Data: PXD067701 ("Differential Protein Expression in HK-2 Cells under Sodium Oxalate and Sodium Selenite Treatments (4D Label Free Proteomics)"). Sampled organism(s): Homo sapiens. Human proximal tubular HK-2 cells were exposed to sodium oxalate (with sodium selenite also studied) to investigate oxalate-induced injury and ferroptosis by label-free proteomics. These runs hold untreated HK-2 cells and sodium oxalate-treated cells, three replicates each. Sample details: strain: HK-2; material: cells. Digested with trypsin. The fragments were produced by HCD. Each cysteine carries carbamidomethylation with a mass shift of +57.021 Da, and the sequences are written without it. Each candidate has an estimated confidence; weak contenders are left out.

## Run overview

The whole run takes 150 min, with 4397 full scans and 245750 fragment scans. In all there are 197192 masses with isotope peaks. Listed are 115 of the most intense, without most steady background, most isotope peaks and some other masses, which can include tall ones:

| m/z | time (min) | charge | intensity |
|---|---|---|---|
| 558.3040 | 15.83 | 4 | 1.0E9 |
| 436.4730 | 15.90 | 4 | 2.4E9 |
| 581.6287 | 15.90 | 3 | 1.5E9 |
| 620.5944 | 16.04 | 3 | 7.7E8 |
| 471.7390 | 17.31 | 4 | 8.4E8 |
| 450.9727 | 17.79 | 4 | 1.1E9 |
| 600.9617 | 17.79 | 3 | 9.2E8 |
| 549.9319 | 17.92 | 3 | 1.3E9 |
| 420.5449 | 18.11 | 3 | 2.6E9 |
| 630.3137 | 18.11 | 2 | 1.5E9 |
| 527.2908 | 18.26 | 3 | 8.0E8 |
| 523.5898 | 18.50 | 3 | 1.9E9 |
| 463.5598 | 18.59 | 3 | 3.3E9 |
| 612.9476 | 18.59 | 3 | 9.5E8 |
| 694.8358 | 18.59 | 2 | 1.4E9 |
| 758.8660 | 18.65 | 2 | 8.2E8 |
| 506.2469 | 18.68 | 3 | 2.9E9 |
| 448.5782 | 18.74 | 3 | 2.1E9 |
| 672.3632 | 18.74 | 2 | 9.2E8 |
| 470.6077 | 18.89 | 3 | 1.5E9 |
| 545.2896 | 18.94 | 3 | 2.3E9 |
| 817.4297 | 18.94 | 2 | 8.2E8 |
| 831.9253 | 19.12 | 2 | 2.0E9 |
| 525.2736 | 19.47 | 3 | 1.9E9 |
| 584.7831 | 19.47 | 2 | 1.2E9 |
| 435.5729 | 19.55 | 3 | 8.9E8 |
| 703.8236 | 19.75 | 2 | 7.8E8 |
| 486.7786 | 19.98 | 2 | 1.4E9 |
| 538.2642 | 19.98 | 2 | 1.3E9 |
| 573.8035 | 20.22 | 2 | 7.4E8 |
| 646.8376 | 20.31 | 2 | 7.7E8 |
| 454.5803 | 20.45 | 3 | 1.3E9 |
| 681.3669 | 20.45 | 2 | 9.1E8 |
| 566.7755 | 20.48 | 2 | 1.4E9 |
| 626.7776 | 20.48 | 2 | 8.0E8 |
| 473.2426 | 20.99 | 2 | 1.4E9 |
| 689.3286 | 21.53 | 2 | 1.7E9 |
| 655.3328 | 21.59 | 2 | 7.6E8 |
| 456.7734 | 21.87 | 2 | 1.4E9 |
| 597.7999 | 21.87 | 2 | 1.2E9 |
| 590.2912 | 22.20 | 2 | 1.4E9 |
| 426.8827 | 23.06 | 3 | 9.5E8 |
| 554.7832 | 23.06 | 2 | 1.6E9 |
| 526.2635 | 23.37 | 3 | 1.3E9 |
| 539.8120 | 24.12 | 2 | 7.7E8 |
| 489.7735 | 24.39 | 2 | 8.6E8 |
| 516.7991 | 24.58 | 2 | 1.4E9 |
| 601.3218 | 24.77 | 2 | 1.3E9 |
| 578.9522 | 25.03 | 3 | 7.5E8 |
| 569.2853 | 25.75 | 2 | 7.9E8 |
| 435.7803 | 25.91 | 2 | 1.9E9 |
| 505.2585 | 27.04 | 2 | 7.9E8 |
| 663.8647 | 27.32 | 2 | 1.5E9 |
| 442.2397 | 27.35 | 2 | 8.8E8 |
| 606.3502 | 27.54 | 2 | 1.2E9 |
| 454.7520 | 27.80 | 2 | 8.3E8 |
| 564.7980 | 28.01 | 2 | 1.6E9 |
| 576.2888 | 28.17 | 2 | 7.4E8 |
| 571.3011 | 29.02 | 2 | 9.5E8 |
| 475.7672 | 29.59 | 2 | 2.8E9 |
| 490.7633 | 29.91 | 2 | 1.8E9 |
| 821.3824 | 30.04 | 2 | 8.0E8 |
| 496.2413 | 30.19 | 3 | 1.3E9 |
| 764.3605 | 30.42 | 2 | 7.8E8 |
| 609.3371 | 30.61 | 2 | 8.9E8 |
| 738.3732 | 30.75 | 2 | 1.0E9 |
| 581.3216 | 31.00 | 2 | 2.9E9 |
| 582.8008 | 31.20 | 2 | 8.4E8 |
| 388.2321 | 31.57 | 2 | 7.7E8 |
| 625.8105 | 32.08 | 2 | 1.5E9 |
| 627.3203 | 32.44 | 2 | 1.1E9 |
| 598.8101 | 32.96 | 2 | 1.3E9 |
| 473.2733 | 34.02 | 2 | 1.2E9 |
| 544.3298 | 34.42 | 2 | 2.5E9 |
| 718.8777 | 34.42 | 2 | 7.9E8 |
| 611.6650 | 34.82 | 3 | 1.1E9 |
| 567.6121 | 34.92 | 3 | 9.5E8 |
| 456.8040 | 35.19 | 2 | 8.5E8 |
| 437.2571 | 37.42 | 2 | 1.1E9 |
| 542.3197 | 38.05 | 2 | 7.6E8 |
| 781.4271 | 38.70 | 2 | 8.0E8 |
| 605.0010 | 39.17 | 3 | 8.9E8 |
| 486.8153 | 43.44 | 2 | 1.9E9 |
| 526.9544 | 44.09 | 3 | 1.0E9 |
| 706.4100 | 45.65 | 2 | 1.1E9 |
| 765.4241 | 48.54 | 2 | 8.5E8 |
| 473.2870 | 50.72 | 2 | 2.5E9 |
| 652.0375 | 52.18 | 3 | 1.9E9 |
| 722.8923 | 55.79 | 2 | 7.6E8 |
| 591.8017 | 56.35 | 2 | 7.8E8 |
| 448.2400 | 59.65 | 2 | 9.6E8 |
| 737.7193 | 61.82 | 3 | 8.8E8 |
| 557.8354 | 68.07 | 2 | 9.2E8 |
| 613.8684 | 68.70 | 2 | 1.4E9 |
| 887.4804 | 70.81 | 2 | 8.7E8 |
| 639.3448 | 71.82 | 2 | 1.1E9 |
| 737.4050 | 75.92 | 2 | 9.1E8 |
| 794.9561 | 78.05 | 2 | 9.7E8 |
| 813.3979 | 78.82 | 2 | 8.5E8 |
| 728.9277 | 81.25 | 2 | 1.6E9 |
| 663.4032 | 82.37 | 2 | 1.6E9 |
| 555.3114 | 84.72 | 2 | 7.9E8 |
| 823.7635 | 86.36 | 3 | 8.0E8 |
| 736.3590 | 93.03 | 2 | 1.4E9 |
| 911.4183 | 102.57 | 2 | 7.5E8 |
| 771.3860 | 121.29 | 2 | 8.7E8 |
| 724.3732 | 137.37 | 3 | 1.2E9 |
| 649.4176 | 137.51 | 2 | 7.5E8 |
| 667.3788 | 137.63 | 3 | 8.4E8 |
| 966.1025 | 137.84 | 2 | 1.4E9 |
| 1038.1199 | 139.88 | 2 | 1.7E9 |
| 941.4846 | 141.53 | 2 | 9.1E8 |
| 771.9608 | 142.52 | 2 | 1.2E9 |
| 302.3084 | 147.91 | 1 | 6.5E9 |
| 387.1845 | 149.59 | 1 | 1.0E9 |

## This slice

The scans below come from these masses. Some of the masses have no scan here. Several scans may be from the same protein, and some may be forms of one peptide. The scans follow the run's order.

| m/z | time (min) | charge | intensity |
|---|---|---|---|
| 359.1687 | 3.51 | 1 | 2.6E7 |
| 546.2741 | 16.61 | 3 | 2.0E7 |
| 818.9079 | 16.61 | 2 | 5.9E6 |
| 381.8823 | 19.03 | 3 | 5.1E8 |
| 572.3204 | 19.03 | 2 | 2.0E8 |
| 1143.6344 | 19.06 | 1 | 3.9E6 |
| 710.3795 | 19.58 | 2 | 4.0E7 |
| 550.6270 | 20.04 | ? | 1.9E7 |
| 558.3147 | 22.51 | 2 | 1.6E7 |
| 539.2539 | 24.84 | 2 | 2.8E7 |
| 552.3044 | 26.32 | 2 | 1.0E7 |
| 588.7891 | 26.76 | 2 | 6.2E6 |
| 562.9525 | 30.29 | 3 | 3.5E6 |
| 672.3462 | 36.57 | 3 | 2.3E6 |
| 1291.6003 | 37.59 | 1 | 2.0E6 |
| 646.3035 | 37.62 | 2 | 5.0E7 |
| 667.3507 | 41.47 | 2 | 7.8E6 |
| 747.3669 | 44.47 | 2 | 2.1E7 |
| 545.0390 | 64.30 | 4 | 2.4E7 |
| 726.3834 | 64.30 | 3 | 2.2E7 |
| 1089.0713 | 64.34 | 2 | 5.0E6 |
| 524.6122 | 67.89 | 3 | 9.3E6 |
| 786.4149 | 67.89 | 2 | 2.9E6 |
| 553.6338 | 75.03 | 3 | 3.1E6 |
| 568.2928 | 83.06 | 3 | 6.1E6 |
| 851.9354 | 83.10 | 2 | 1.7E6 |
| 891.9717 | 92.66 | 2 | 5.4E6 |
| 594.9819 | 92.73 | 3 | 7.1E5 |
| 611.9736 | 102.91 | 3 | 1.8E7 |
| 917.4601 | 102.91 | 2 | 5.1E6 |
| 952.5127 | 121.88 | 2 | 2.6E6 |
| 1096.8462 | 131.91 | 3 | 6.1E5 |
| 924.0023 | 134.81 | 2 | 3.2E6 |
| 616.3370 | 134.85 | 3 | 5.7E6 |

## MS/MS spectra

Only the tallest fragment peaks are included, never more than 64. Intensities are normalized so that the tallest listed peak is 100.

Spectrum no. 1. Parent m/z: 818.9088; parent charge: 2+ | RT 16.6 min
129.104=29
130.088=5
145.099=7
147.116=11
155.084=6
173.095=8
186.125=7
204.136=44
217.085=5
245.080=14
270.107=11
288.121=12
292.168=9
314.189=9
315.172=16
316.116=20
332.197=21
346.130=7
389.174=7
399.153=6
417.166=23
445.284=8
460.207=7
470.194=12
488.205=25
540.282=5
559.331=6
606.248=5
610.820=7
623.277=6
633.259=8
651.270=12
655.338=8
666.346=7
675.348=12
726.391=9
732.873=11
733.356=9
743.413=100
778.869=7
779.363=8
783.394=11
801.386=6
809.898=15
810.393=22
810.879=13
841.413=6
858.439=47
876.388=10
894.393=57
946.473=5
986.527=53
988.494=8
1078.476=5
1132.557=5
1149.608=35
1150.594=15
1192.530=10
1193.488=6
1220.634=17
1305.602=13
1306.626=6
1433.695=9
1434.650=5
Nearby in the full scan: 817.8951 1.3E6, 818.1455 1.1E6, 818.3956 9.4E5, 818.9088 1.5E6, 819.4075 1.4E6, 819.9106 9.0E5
Putative IDs:
* ATDEAYKDPSNLQGK (confidence 99%)
Peak labels: 129.104 [y1-H2O] | 130.088 [y1-NH3] | 145.099 [a2] | 147.116 [y1] | 155.084 [b2-H2O] | 173.095 [b2] | 186.125 [y2-H2O] | 204.136 [y2] | 217.085 [internal TD] | 245.080 [internal DE] | 270.107 [b3-H2O] | 288.121 [b3] | 292.168 [internal YK] | 315.172 [y3-NH3] | 316.116 [internal DEA] | 332.197 [y3] | 346.130 [internal TDE] | 389.174 [a4] | 399.153 [b4-H2O] | 417.166 [b4] | 445.284 [y4] | 460.207 [a5] | 470.194 [b5-H2O] | 488.205 [b5] | 540.282 [internal PSNLQ] | 559.331 [y5] | 610.820 [y11++] | 623.277 [a6] | 633.259 [b6-H2O] | 651.270 [b6] | 666.346 [y12-H2O++] | 675.348 [y12++] | 726.391 [y7-NH3] | 732.873 [y13++] | 743.413 [y7] | 779.363 [b7] | 783.394 [y14++] | 809.898 [precursor-H2O++] | 810.393 [precursor-NH3++] | 841.413 [y8-NH3] | 858.439 [y8] | 876.388 [b8-H2O] | 894.393 [b8] | 986.527 [y9] | 1078.476 [b10] | 1132.557 [y10-NH3] | 1149.608 [y10] | 1192.530 [b11] | 1220.634 [y11] | 1305.602 [b12] | 1433.695 [b13]

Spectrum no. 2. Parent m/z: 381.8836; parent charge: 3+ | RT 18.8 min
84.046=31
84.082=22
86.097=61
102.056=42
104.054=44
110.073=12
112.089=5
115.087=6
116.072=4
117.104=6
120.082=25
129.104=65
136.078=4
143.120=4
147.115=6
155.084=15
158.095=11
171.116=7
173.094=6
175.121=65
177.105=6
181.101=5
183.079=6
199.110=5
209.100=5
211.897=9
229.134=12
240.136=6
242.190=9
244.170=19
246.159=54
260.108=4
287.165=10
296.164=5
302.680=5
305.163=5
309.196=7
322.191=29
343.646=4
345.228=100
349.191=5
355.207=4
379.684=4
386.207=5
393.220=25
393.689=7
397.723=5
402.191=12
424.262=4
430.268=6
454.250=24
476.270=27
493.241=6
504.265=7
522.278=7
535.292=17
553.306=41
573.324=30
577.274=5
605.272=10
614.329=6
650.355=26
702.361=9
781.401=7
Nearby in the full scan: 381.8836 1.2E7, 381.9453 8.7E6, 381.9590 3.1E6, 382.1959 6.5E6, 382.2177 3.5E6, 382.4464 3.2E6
Putative IDs:
* EALKEPMVAR (confidence 99%)
Peak labels: 84.046 [immonium E-H2O] | 84.082 [immonium K-NH3] | 86.097 [immonium L/I] | 102.056 [a1] | 104.054 [immonium M] | 112.089 [immonium R-NH3] | 143.120 [internal VA-CO] | 158.095 [y1-NH3] | 171.116 [internal VA] | 173.094 [a2] | 175.121 [y1] | 183.079 [b2-H2O] | 229.134 [y2-NH3] | 242.190 [internal LK] | 246.159 [y2] | 287.165 [y5++] | 296.164 [b3-H2O] | 345.228 [y3] | 424.262 [b4-H2O] | 476.270 [y4] | 553.306 [b5-H2O] | 573.324 [y5] | 650.355 [b6-H2O] | 781.401 [b7-H2O]

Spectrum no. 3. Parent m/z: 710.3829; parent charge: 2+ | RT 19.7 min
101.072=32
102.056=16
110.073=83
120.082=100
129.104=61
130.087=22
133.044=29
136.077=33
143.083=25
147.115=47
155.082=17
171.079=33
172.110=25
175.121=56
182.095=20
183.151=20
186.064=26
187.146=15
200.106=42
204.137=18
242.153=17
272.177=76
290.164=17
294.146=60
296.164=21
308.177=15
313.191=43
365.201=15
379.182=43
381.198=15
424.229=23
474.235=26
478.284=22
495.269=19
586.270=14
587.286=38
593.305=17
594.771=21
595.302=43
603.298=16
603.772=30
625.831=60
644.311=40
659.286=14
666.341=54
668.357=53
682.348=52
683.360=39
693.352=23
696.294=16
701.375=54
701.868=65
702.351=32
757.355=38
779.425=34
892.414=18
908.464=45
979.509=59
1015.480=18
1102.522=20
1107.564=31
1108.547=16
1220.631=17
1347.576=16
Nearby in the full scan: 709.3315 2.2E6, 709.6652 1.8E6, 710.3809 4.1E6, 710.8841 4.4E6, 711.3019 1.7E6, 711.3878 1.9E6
Putative IDs:
* QALQAEIAGHEPR (confidence 99%)
Peak labels: 101.072 [a1] | 102.056 [immonium E] | 110.073 [immonium H] | 172.110 [a2] | 175.121 [y1] | 182.095 [b2-H2O] | 200.106 [b2] | 242.153 [internal IAG] | 272.177 [y2] | 296.164 [b3-NH3] | 313.191 [b3] | 424.229 [b4-NH3] | 595.302 [y5] | 666.341 [y6] | 701.375 [precursor-H2O++] | 701.868 [precursor-NH3++] | 779.425 [y7] | 908.464 [y8] | 979.509 [y9] | 1107.564 [y10]

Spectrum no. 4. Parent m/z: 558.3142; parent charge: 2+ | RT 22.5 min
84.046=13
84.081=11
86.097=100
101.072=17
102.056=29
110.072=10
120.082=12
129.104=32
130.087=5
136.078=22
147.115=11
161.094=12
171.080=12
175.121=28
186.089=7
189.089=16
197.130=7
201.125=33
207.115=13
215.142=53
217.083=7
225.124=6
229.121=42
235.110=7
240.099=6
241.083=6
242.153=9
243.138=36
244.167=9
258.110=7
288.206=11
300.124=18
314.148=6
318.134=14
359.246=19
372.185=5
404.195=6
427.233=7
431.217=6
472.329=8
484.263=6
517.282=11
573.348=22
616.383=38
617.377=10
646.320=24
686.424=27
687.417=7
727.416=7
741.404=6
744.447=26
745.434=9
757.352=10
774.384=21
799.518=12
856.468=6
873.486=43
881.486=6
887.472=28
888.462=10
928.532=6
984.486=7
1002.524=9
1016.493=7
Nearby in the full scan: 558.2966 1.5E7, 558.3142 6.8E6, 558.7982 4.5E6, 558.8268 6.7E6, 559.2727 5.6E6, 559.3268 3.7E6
Putative IDs:
* LEEQGSIALR (confidence 99%)
Peak labels: 84.046 [immonium E-H2O] | 86.097 [immonium L/I] | 101.072 [immonium Q] | 102.056 [immonium E] | 175.121 [y1] | 215.142 [a2] | 225.124 [b2-H2O] | 243.138 [b2] | 288.206 [y2] | 359.246 [y3] | 372.185 [b3] | 472.329 [y4] | 616.383 [y6] | 727.416 [y7-NH3] | 744.447 [y7] | 856.468 [y8-NH3] | 873.486 [y8] | 1002.524 [y9]

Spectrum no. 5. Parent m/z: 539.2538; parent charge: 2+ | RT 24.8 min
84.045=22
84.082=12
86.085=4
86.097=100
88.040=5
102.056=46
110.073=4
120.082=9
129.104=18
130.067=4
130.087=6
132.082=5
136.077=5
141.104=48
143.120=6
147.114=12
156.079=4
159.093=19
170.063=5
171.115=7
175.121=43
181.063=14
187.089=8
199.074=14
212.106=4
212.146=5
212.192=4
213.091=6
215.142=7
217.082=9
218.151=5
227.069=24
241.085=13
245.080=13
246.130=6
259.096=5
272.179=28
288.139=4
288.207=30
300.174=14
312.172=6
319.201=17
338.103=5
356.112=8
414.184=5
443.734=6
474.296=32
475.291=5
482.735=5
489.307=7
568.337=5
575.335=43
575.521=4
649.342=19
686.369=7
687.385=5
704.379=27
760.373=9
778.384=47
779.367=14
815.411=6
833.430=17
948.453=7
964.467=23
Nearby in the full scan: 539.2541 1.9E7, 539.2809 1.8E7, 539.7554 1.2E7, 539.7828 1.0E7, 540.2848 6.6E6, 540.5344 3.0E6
Putative IDs:
* EDEETWIR (confidence 99%)
Peak labels: 84.045 [immonium E-H2O] | 86.097 [immonium L/I] | 88.040 [immonium D] | 102.056 [a1] | 159.093 [immonium W] | 175.121 [y1] | 217.082 [a2] | 227.069 [b2-H2O] | 241.085 [internal EE-H2O] | 245.080 [b2] | 259.096 [internal EE] | 272.179 [internal WI-CO] | 288.139 [internal TW] | 288.207 [y2] | 300.174 [internal WI] | 356.112 [b3-H2O] | 575.335 [y4] | 686.369 [y5-H2O] | 704.379 [y5] | 815.411 [y6-H2O] | 833.430 [y6] | 948.453 [y7]

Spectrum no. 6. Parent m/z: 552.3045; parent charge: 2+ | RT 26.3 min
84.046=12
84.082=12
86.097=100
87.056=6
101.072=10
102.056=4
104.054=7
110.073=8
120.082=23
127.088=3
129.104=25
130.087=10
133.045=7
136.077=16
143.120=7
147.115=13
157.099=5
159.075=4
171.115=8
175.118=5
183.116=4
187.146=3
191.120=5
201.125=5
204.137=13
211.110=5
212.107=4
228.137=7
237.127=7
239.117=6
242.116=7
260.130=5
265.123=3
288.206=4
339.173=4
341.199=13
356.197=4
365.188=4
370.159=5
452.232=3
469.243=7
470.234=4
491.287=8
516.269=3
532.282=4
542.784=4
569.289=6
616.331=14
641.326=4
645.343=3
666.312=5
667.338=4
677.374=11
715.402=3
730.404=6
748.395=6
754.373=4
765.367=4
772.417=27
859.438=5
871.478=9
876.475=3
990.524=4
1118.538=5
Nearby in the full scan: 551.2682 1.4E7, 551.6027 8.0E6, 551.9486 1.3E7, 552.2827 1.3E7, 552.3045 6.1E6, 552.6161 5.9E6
Putative IDs:
* LNQAWSSLGK (confidence 99%)
Peak labels: 84.046 [immonium Q-NH3] | 84.082 [immonium K-NH3] | 86.097 [immonium L/I] | 87.056 [immonium N] | 101.072 [immonium Q] | 129.104 [y1-H2O] | 130.087 [y1-NH3] | 147.115 [y1] | 204.137 [y2] | 211.110 [b2-NH3] | 228.137 [b2] | 339.173 [b3-NH3] | 356.197 [b3] | 491.287 [y5] | 677.374 [y6] | 730.404 [y7-H2O] | 859.438 [y8-NH3] | 876.475 [y8] | 990.524 [y9]

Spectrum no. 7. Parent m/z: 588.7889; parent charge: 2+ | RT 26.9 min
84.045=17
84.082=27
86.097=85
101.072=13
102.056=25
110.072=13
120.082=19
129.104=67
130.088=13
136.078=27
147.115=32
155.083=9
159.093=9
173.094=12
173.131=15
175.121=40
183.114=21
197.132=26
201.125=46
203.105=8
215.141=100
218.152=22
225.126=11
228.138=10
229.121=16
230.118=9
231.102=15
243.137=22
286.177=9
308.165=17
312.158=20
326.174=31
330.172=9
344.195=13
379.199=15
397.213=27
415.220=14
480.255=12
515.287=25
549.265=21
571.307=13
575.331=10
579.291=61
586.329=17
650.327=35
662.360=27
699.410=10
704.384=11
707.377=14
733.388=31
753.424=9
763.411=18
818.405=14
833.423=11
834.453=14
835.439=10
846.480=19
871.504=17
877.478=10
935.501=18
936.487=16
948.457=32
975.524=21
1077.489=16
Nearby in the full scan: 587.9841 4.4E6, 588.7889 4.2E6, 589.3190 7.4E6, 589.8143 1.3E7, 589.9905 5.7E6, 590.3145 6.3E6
Compared with scan 5, the neutral mass is about 99.07 Da heavier. The peaks in common include that scan's y1, y4, y5, y6 and y7.
Putative IDs:
* VEDEETWIR (confidence 95%)
Peak labels: 84.045 [immonium E-H2O] | 86.097 [immonium L/I] | 102.056 [immonium E] | 159.093 [immonium W] | 175.121 [y1] | 201.125 [a2] | 229.121 [b2] | 575.331 [y4] | 704.384 [y5] | 833.423 [y6] | 948.457 [y7] | 1077.489 [y8]

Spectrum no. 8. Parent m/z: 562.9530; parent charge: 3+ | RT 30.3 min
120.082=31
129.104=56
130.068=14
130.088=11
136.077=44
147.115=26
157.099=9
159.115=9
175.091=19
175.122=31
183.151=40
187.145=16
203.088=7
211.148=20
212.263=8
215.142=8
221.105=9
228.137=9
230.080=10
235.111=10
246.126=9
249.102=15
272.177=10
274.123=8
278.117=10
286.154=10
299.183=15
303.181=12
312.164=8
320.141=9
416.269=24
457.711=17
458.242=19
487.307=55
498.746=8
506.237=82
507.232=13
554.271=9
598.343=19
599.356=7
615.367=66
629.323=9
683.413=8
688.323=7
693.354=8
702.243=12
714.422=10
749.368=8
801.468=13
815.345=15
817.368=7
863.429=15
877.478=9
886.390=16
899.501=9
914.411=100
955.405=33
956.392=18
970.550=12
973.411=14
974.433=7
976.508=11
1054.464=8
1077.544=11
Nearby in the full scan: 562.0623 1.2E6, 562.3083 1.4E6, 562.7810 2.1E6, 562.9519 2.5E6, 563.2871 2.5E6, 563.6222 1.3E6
Putative IDs:
* DNYGHDLASVQALQR (confidence 99%)
Peak labels: 136.077 [immonium Y] | 175.122 [y1] | 230.080 [b2] | 286.154 [y2-NH3] | 303.181 [y2] | 416.269 [y3] | 487.307 [y4] | 598.343 [y5-NH3] | 615.367 [y5] | 801.468 [y7] | 815.345 [b7] | 886.390 [b8] | 955.405 [b9-H2O] | 956.392 [b9-NH3] | 973.411 [b9] | 1054.464 [b10-H2O]

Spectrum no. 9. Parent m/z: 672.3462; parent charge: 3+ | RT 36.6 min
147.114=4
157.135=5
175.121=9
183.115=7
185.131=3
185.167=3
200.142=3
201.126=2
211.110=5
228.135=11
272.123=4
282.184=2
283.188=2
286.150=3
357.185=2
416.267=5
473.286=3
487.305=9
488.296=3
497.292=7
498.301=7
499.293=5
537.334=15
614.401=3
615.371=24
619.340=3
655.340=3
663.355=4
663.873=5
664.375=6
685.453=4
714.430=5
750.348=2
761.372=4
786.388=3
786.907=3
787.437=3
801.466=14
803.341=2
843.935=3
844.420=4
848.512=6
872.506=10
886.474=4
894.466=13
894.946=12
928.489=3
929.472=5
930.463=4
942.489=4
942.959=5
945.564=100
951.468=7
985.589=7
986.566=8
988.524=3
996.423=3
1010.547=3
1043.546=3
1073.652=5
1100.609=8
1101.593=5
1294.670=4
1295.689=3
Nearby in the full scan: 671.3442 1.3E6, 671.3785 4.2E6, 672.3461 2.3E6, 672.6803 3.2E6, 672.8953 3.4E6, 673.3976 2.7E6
Against scan 8, this peptide measures about 328.18 Da heavier. The peaks in common include that scan's y1, y3, y4, y5 and y7.
Putative IDs:
* LNTDNYGHDLASVQALQR (confidence 99%)
Peak labels: 175.121 [y1] | 200.142 [a2] | 211.110 [b2-NH3] | 228.135 [b2] | 286.150 [y2-NH3] | 416.267 [y3] | 487.305 [y4] | 615.371 [y5] | 619.340 [y11++] | 714.430 [y6] | 801.466 [y7] | 843.935 [y15++] | 872.506 [y8] | 942.959 [y17-NH3++] | 951.468 [y17++] | 985.589 [y9] | 1100.609 [y10] | 1294.670 [y12]

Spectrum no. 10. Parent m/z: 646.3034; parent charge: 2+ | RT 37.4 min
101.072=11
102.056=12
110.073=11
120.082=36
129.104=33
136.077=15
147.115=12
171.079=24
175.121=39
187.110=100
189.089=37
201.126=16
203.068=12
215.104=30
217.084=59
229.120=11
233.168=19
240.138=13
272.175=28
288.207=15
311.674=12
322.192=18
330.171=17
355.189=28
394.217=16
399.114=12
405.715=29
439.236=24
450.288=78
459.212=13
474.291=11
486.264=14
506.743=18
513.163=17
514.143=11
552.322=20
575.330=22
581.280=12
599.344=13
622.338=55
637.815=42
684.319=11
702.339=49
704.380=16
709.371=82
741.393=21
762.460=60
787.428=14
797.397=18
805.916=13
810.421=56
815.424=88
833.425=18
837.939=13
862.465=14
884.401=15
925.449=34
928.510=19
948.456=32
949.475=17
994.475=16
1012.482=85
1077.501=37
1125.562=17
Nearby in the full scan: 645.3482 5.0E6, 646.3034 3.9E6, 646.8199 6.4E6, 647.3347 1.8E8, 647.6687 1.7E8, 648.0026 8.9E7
Compared with scan 7, the neutral mass is about 115.03 Da heavier. The peaks in common include scan 7's y1, y4, y5, y6, y7 and y8.
Putative IDs:
* DVEDEETWIR (confidence 99%)
Peak labels: 102.056 [immonium E] | 175.121 [y1] | 187.110 [a2] | 215.104 [b2] | 288.207 [y2] | 474.291 [y3] | 575.330 [y4] | 704.380 [y5] | 815.424 [y6-H2O] | 833.425 [y6] | 948.456 [y7] | 1077.501 [y8]

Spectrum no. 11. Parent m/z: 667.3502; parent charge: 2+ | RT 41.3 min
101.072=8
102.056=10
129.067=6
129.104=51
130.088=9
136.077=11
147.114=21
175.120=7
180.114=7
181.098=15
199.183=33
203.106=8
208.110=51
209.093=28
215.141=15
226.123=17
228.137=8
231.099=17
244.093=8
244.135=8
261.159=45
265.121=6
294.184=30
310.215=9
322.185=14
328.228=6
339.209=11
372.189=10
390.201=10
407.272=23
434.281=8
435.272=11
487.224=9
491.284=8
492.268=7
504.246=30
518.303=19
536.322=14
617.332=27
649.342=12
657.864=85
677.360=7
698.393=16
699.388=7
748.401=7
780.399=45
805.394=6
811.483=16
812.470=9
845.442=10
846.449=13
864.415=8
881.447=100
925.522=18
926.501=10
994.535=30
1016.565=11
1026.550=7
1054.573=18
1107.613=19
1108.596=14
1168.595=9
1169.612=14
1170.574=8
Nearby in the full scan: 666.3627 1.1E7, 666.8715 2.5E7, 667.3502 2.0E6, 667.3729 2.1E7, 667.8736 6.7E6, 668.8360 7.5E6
Against scan 6, this peptide measures about 230.09 Da heavier. Recurring here: scan 6's y1, y5 and y6.
Putative IDs:
* TELNQAWSSLGK (confidence 85%)
* something unlisted (confidence 15%)
Peak labels: 101.072 [immonium Q] | 102.056 [immonium E] | 129.104 [y1-H2O] | 130.088 [y1-NH3] | 147.114 [y1] | 203.106 [a2] | 231.099 [b2] | 491.284 [y5] | 677.360 [y6] | 748.401 [y7]

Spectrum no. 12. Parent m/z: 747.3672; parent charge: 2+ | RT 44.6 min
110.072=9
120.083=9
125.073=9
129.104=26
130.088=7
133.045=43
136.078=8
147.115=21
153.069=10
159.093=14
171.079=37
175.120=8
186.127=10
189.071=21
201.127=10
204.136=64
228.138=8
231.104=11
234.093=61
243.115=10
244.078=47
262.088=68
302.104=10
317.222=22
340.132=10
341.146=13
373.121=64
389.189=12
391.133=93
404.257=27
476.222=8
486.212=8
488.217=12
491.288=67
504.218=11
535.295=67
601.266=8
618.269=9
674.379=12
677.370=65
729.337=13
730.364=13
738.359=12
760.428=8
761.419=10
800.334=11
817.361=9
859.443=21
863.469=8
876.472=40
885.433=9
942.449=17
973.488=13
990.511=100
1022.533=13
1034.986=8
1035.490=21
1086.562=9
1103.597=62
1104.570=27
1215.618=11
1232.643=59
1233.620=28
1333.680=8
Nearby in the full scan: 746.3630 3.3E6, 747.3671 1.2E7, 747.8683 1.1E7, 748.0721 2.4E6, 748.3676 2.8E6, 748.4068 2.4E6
Relative to scan 11, the neutral mass is about 160.03 Da heavier. The peaks in common include that scan's y1, y5 and y6. Shifted by that mass: scan 11's b2 to 391.133 (b3 here).
Putative IDs:
* CTELNQAWSSLGK (confidence 99%)
Peak labels: 129.104 [y1-H2O] | 130.088 [y1-NH3] | 133.045 [a1] | 147.115 [y1] | 159.093 [immonium W] | 186.127 [y2-H2O] | 201.127 [internal SL] | 204.136 [y2] | 228.138 [internal LN] | 234.093 [a2] | 244.078 [b2-H2O] | 262.088 [b2] | 317.222 [y3] | 373.121 [b3-H2O] | 391.133 [b3] | 404.257 [y4] | 476.222 [a4] | 486.212 [b4-H2O] | 491.288 [y5] | 504.218 [b4] | 618.269 [b5] | 677.370 [y6] | 738.359 [precursor-H2O++] | 800.334 [b7-NH3] | 817.361 [b7] | 859.443 [y8-NH3] | 876.472 [y8] | 973.488 [y9-NH3] | 990.511 [y9] | 1086.562 [y10-NH3] | 1103.597 [y10] | 1215.618 [y11-NH3] | 1232.643 [y11] | 1333.680 [y12]

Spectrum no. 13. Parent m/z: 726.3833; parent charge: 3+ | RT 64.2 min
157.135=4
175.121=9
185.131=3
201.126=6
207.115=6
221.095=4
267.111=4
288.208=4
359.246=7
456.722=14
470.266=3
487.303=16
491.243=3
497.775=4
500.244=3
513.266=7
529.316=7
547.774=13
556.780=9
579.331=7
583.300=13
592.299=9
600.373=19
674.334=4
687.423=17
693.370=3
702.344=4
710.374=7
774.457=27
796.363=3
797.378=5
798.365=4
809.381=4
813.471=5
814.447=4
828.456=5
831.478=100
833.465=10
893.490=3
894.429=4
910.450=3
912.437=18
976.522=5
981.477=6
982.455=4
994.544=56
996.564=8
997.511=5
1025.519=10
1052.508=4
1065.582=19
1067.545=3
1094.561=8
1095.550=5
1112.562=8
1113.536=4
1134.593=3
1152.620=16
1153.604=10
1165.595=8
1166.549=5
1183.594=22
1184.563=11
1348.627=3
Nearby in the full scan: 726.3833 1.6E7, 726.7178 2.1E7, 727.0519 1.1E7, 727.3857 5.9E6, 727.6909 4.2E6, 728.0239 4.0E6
Putative IDs:
* KHEALMSDLSAYGSSIQALR (confidence 99%)
Peak labels: 157.135 [internal AL-CO] | 175.121 [y1] | 185.131 [internal AL] | 201.126 [internal LS] | 221.095 [internal YG] | 267.111 [internal HE] | 288.208 [y2] | 359.246 [y3] | 456.722 [b8++] | 487.303 [y4] | 497.775 [y9++] | 513.266 [b9++] | 547.774 [b10-H2O++] | 556.780 [b10++] | 579.331 [b5] | 583.300 [b11-H2O++] | 592.299 [b11++] | 687.423 [y6] | 702.344 [b13++] | 710.374 [b6] | 774.457 [y7] | 813.471 [y8-H2O] | 814.447 [y8-NH3] | 831.478 [y8] | 894.429 [b8-H2O] | 912.437 [b8] | 994.544 [y9] | 1025.519 [b9] | 1065.582 [y10] | 1112.562 [b10] | 1134.593 [y11-H2O] | 1152.620 [y11] | 1183.594 [b11]

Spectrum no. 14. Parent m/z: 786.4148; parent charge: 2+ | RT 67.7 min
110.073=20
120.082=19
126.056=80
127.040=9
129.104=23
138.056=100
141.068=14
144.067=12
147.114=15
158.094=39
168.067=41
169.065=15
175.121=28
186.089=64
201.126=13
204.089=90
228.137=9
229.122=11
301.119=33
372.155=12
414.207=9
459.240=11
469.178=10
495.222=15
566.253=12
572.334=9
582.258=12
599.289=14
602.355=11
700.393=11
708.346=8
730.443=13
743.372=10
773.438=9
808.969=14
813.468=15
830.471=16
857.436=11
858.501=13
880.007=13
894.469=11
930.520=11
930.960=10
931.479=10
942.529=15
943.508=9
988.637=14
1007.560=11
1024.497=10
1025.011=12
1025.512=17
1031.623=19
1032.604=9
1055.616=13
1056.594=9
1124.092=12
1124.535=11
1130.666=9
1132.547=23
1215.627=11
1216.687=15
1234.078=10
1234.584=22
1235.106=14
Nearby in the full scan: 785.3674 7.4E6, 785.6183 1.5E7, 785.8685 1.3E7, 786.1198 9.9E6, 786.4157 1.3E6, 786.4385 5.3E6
Putative IDs:
* LDQCLELQLFHR (confidence 99%)
Peak labels: 110.073 [immonium H] | 120.082 [immonium F] | 158.094 [y1-NH3] | 175.121 [y1] | 201.126 [a2] | 229.122 [b2] | 459.240 [y3] | 572.334 [y4] | 700.393 [y5] | 813.468 [y6] | 942.529 [y7] | 1055.616 [y8] | 1215.627 [y9]

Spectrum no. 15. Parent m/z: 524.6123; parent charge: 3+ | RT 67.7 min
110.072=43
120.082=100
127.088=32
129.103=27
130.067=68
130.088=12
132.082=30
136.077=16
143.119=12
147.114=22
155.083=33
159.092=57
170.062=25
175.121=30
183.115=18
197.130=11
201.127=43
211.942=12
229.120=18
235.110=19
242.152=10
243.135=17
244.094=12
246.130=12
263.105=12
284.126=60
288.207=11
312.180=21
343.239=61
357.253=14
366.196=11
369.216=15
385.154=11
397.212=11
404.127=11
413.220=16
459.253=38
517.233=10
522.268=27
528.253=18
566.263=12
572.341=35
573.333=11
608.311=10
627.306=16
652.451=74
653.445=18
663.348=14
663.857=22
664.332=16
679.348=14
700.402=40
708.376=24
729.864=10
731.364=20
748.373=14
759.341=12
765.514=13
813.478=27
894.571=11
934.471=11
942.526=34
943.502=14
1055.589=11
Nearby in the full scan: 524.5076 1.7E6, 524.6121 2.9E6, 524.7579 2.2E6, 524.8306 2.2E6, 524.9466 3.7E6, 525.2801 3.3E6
The same neutral mass as scan 14, at another charge and at about the same time. Recurring here: scan 14's b2, y1, y4, y5, y6 and y7.
Putative IDs:
* LDQCLELQLFHR (confidence 99%)
Peak labels: 110.072 [immonium H] | 120.082 [immonium F] | 175.121 [y1] | 201.127 [a2] | 229.120 [b2] | 312.180 [y2] | 404.127 [internal DQC] | 459.253 [y3] | 572.341 [y4] | 608.311 [y9++] | 663.348 [y10-H2O++] | 700.402 [y5] | 729.864 [y11++] | 759.341 [b6] | 813.478 [y6] | 942.526 [y7] | 1055.589 [y8]

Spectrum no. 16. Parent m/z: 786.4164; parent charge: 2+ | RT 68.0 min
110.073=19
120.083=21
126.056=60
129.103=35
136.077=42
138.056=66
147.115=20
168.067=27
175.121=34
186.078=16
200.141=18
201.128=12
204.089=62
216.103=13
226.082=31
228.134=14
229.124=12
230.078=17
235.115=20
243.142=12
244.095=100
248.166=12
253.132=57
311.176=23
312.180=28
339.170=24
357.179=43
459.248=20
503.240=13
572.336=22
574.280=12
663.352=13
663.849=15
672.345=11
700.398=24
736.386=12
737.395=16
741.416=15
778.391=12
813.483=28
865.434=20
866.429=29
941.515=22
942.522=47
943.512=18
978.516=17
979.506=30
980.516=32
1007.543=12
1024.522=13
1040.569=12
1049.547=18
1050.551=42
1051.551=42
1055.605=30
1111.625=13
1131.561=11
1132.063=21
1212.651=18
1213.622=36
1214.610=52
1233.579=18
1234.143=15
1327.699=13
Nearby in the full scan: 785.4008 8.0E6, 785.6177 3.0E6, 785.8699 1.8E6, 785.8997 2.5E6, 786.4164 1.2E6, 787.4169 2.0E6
The same neutral mass as scan 15, at another charge and at about the same time. The peaks in common include scan 15's y1, y2, y3, y4, y5, y6, y7 and y8.
Putative IDs:
* LDQCLELQLFHR (confidence 99%)
Peak labels: 110.073 [immonium H] | 120.083 [immonium F] | 175.121 [y1] | 201.128 [a2] | 229.124 [b2] | 312.180 [y2] | 339.170 [b3-H2O] | 357.179 [b3] | 459.248 [y3] | 572.336 [y4] | 663.352 [y10-H2O++] | 663.849 [y10-NH3++] | 672.345 [y10++] | 700.398 [y5] | 813.483 [y6] | 942.522 [y7] | 1055.605 [y8]

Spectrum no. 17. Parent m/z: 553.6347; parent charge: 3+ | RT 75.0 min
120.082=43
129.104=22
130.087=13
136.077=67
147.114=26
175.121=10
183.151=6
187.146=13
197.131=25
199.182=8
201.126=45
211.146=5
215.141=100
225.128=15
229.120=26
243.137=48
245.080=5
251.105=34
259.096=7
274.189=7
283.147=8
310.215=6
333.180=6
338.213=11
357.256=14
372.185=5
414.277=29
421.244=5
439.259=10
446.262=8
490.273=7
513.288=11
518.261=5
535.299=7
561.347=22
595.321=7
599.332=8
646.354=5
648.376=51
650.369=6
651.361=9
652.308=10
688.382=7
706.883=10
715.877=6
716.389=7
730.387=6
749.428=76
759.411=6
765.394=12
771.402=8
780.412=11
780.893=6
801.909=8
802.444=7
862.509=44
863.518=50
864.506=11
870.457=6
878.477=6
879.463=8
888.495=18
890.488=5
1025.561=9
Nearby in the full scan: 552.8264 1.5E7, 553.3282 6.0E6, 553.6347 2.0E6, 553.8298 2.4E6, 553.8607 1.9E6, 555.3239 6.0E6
Putative IDs:
* VEELYHSLLELGEK (confidence 99%)
Peak labels: 129.104 [y1-H2O] | 130.087 [y1-NH3] | 136.077 [immonium Y] | 147.114 [y1] | 201.126 [a2] | 229.120 [b2] | 333.180 [y3] | 446.262 [y4] | 513.288 [y9++] | 651.361 [y11++] | 688.382 [y6] | 706.883 [y12-H2O++] | 715.877 [y12++] | 771.402 [y13-H2O++] | 780.412 [y13++] | 888.495 [y8] | 1025.561 [y9]

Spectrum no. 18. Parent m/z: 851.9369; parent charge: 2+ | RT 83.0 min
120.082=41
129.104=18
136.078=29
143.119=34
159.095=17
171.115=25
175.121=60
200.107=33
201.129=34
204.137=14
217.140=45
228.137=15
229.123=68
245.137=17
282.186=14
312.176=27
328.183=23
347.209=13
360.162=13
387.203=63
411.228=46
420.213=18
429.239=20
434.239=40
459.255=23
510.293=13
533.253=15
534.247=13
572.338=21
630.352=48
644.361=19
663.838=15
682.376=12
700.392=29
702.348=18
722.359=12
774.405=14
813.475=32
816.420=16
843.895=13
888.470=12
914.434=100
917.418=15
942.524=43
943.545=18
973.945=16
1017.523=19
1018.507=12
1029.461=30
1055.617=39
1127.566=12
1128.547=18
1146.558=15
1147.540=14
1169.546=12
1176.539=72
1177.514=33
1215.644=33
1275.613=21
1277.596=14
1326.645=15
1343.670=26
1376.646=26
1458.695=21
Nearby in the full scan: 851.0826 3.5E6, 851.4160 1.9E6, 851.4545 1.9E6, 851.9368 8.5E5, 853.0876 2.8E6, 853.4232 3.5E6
Relative to scan 16, the neutral mass is about 131.04 Da heavier. Recurring here: scan 16's y1, y2, y3, y4, y5, y6, y7 and y8. Moved by the same mass: that scan's b2 to 360.162 (b3 here).
Putative IDs:
* MLDQCLELQLFHR (confidence 99%)
Peak labels: 120.082 [immonium F] | 175.121 [y1] | 217.140 [a2] | 245.137 [b2] | 312.176 [y2] | 360.162 [b3] | 459.255 [y3] | 572.338 [y4] | 663.838 [y10-NH3++] | 700.392 [y5] | 813.475 [y6] | 942.524 [y7] | 1055.617 [y8] | 1215.644 [y9] | 1326.645 [y10-NH3] | 1343.670 [y10] | 1458.695 [y11]

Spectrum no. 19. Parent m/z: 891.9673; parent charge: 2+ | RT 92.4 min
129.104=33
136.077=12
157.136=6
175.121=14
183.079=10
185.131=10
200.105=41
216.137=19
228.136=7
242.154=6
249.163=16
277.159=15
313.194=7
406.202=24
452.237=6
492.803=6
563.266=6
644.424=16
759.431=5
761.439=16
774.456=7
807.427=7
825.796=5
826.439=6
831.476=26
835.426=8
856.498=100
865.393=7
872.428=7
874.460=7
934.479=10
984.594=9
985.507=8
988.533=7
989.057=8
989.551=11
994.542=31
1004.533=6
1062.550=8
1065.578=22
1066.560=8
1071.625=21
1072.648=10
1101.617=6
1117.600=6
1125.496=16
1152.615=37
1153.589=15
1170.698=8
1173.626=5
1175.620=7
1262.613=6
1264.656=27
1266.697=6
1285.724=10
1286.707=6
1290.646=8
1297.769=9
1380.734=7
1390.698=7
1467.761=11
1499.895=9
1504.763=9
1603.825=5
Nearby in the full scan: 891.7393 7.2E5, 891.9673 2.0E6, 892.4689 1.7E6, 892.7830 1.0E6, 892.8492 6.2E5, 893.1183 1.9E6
Compared with scan 13, the neutral mass is about 394.21 Da lighter. Shared peaks include scan 13's y1, y7, y8, y9, y10 and y11.
Putative IDs:
* ALMSDLSAYGSSIQALR (confidence 99%)
Peak labels: 136.077 [immonium Y] | 157.136 [a2] | 175.121 [y1] | 185.131 [b2] | 774.456 [y7] | 831.476 [y8] | 994.542 [y9] | 1065.578 [y10] | 1152.615 [y11] | 1380.734 [y13] | 1467.761 [y14]

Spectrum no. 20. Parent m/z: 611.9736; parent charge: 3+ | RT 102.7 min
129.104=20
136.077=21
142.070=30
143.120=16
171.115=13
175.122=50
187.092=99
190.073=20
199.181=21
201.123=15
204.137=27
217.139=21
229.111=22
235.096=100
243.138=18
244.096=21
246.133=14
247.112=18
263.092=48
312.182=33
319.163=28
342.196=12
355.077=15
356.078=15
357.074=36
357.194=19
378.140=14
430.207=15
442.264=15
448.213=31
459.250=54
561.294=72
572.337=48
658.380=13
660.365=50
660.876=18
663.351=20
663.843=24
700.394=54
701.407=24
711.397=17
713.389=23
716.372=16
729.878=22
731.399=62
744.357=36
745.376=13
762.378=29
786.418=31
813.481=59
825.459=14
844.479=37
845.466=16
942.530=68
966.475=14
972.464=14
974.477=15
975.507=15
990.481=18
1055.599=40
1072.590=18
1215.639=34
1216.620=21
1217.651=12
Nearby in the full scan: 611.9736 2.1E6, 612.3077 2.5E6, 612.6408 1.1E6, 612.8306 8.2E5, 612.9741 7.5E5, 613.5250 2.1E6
Compared with scan 18, the neutral mass is about 131.04 Da heavier. The peaks in common include scan 18's y2, y3, y4, y5, y6, y7, y8 and y9.
Putative IDs:
* MMLDQCLELQLFHR (confidence 99%)
Peak labels: 175.122 [y1] | 235.096 [a2] | 263.092 [b2] | 312.182 [y2] | 459.250 [y3] | 572.337 [y4] | 663.351 [y10-H2O++] | 663.843 [y10-NH3++] | 700.394 [y5] | 729.878 [y11++] | 786.418 [y12++] | 813.481 [y6] | 942.530 [y7] | 1055.599 [y8] | 1215.639 [y9]

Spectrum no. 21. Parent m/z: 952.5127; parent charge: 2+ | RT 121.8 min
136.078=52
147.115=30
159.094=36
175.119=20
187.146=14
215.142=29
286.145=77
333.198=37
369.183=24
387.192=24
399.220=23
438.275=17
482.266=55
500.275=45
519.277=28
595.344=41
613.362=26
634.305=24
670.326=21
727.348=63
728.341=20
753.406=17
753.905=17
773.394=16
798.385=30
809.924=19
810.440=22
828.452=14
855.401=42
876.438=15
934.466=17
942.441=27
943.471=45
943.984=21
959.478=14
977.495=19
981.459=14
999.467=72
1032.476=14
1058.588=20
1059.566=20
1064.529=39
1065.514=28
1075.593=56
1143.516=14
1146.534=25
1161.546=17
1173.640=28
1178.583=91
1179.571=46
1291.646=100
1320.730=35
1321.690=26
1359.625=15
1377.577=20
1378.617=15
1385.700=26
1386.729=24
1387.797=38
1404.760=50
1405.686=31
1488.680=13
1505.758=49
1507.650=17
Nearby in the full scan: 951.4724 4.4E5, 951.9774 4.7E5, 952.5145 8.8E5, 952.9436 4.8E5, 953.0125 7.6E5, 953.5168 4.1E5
Putative IDs:
* GDILTLLNSTNKDWWK (confidence 99%)
Peak labels: 147.115 [y1] | 159.094 [immonium W] | 286.145 [b3] | 333.198 [y2] | 399.220 [b4] | 482.266 [b5-H2O] | 500.275 [b5] | 519.277 [y3] | 595.344 [b6-H2O] | 613.362 [b6] | 634.305 [y4] | 753.406 [y12++] | 753.905 [y12++ M+1] | 809.924 [y13++] | 876.438 [y6] | 943.984 [precursor-NH3++] | 959.478 [y7-H2O] | 977.495 [y7] | 1064.529 [y8] | 1161.546 [y9-NH3] | 1178.583 [y9] | 1291.646 [y10] | 1385.700 [b13] | 1386.729 [y11-H2O] | 1404.760 [y11] | 1505.758 [y12]

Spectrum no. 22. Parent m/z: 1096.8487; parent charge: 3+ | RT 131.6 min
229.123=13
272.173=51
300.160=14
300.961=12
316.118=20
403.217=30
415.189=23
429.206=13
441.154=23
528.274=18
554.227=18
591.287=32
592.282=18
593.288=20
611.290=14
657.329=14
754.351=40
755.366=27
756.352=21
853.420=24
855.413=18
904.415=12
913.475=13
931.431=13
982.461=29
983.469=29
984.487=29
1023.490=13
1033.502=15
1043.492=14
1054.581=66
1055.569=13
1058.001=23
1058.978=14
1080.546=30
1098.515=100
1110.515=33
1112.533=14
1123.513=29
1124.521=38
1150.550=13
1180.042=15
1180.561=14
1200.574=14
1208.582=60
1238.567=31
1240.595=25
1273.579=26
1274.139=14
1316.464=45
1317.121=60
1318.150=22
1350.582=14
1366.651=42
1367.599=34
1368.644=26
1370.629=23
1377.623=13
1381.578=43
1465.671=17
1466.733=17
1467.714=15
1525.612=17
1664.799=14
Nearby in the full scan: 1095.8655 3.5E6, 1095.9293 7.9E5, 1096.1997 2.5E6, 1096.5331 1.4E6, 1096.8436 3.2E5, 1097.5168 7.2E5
Putative IDs:
* VAEDLESEGLMAEEVQAVQQQEVYGMMPR + a sodium ion in place of a proton (+21.982 Da) (site open) (confidence 90%)
Peak labels: 272.173 [y2] | 300.160 [b3] | 316.118 [internal AED] | 403.217 [y3] | 415.189 [b4] | 528.274 [b5] | 591.287 [y5] | 611.290 [y10-NH3++] | 754.351 [y6] | 853.420 [y7] | 982.461 [y8] | 983.469 [y8 M+1] | 1043.492 [b10] | 1058.001 [y18++] | 1110.515 [y9] | 1123.513 [y19++] | 1180.042 [y20++] | 1208.582 [y21++] | 1238.567 [y10] | 1366.651 [y11] | 1465.671 [y12] | 1525.612 [b14] | 1664.799 [y14]

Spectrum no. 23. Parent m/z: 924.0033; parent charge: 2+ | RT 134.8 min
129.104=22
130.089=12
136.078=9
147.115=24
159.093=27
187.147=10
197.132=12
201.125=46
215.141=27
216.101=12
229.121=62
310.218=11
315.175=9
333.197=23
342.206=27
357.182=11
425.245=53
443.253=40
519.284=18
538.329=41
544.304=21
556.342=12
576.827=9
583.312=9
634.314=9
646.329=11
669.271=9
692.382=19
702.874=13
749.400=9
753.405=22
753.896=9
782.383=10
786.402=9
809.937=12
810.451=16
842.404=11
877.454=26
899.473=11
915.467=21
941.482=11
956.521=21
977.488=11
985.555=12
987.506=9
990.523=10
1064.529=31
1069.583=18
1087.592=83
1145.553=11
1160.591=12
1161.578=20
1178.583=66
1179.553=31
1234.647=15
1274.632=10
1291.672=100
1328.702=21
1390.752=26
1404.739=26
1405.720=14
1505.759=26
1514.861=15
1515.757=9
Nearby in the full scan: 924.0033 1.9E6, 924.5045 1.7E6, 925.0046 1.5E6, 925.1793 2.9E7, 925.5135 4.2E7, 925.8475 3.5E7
Compared with scan 21, the neutral mass is about 57.02 Da lighter. Recurring here: scan 21's y7, y8, y9, y10, y11, y12, y12++ and y13++. Shifted by that mass: that scan's b3 to 229.121 (b2 here), b4 to 342.206 (b3 here), b5 to 443.253 (b4 here), b6 to 556.342 (b5 here), b13 to 1328.702 (b12 here).
Putative IDs:
* DILTLLNSTNKDWWK (confidence 99%)
Peak labels: 129.104 [y1-H2O] | 130.089 [y1-NH3] | 147.115 [y1] | 159.093 [immonium W] | 187.147 [internal LT-CO] | 197.132 [internal LT-H2O] | 201.125 [a2] | 215.141 [internal LT] | 216.101 [internal TN] | 229.121 [b2] | 333.197 [y2] | 342.206 [b3] | 425.245 [b4-H2O] | 443.253 [b4] | 519.284 [y3] | 538.329 [b5-H2O] | 556.342 [b5] | 634.314 [y4] | 646.329 [y10++] | 702.874 [y11++] | 749.400 [b13-NH3++] | 753.405 [y12++] | 809.937 [y13++] | 915.467 [precursor-NH3++] | 977.488 [y7] | 1064.529 [y8] | 1178.583 [y9] | 1274.632 [y10-NH3] | 1291.672 [y10] | 1328.702 [b12] | 1404.739 [y11] | 1505.759 [y12]

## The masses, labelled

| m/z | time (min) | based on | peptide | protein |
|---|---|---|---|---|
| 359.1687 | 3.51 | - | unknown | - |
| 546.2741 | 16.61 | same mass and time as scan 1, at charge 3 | ATDEAYKDPSNLQGK | SPTAN1 |
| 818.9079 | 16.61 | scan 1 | ATDEAYKDPSNLQGK | SPTAN1 |
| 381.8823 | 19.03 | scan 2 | EALKEPMVAR | SPTAN1 |
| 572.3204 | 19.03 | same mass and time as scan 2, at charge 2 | EALKEPMVAR | SPTAN1 |
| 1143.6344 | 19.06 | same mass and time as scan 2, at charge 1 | EALKEPMVAR | SPTAN1 |
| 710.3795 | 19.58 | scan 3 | QALQAEIAGHEPR | SPTAN1 |
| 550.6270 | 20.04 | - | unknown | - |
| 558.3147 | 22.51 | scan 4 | LEEQGSIALR | SPTAN1 |
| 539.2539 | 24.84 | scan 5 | EDEETWIR | SPTAN1 |
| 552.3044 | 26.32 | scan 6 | LNQAWSSLGK | SPTAN1 |
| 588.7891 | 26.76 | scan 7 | VEDEETWIR | SPTAN1 |
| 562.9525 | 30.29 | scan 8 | DNYGHDLASVQALQR | SPTAN1 |
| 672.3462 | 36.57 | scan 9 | LNTDNYGHDLASVQALQR | SPTAN1 |
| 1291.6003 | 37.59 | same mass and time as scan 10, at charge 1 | DVEDEETWIR | SPTAN1 |
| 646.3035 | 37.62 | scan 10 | DVEDEETWIR | SPTAN1 |
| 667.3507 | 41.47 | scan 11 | TELNQAWSSLGK | SPTAN1 |
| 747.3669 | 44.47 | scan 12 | CTELNQAWSSLGK | SPTAN1 |
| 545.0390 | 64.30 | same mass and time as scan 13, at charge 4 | KHEALMSDLSAYGSSIQALR | SPTAN1 |
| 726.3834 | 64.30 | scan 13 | KHEALMSDLSAYGSSIQALR | SPTAN1 |
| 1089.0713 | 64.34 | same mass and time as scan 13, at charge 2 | KHEALMSDLSAYGSSIQALR | SPTAN1 |
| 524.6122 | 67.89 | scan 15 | LDQCLELQLFHR | SPTAN1 |
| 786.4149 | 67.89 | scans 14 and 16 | LDQCLELQLFHR | SPTAN1 |
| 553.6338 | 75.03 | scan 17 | VEELYHSLLELGEK | SPTAN1 |
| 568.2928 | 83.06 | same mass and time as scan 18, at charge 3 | MLDQCLELQLFHR | SPTAN1 |
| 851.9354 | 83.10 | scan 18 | MLDQCLELQLFHR | SPTAN1 |
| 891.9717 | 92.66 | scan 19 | ALMSDLSAYGSSIQALR | SPTAN1 |
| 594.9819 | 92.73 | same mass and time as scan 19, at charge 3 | ALMSDLSAYGSSIQALR | SPTAN1 |
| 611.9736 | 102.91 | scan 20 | MMLDQCLELQLFHR | SPTAN1 |
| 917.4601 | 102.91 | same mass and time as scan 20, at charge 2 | MMLDQCLELQLFHR | SPTAN1 |
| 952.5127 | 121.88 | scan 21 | GDILTLLNSTNKDWWK | SPTAN1 |
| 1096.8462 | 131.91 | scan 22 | VAEDLESEGLMAEEVQAVQQQEVYGMMPR and a sodium ion in place of a proton (+21.982 Da), position not fixed by the fragments | SPTAN1 |
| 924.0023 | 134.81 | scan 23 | DILTLLNSTNKDWWK | SPTAN1 |
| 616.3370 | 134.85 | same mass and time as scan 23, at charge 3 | DILTLLNSTNKDWWK | SPTAN1 |

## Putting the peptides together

- Scans 1, 2, 3, 4, 5, 6, 7, 8, 9, 10, 11, 12, 13, 14, 15, 16, 17, 18, 19, 20, 21, 22 and 23: 21 peptides of Spectrin alpha chain, non-erythrocytic 1 (SPTAN1, Q13813). These scans cover residues 596-610, 767-776, 792-801, 827-839, 931-950, 991-1006, 1036-1045, 1069-1082, 1153-1181, 1256-1273, 1314-1326 and 1439-1452 of its 2472 residues.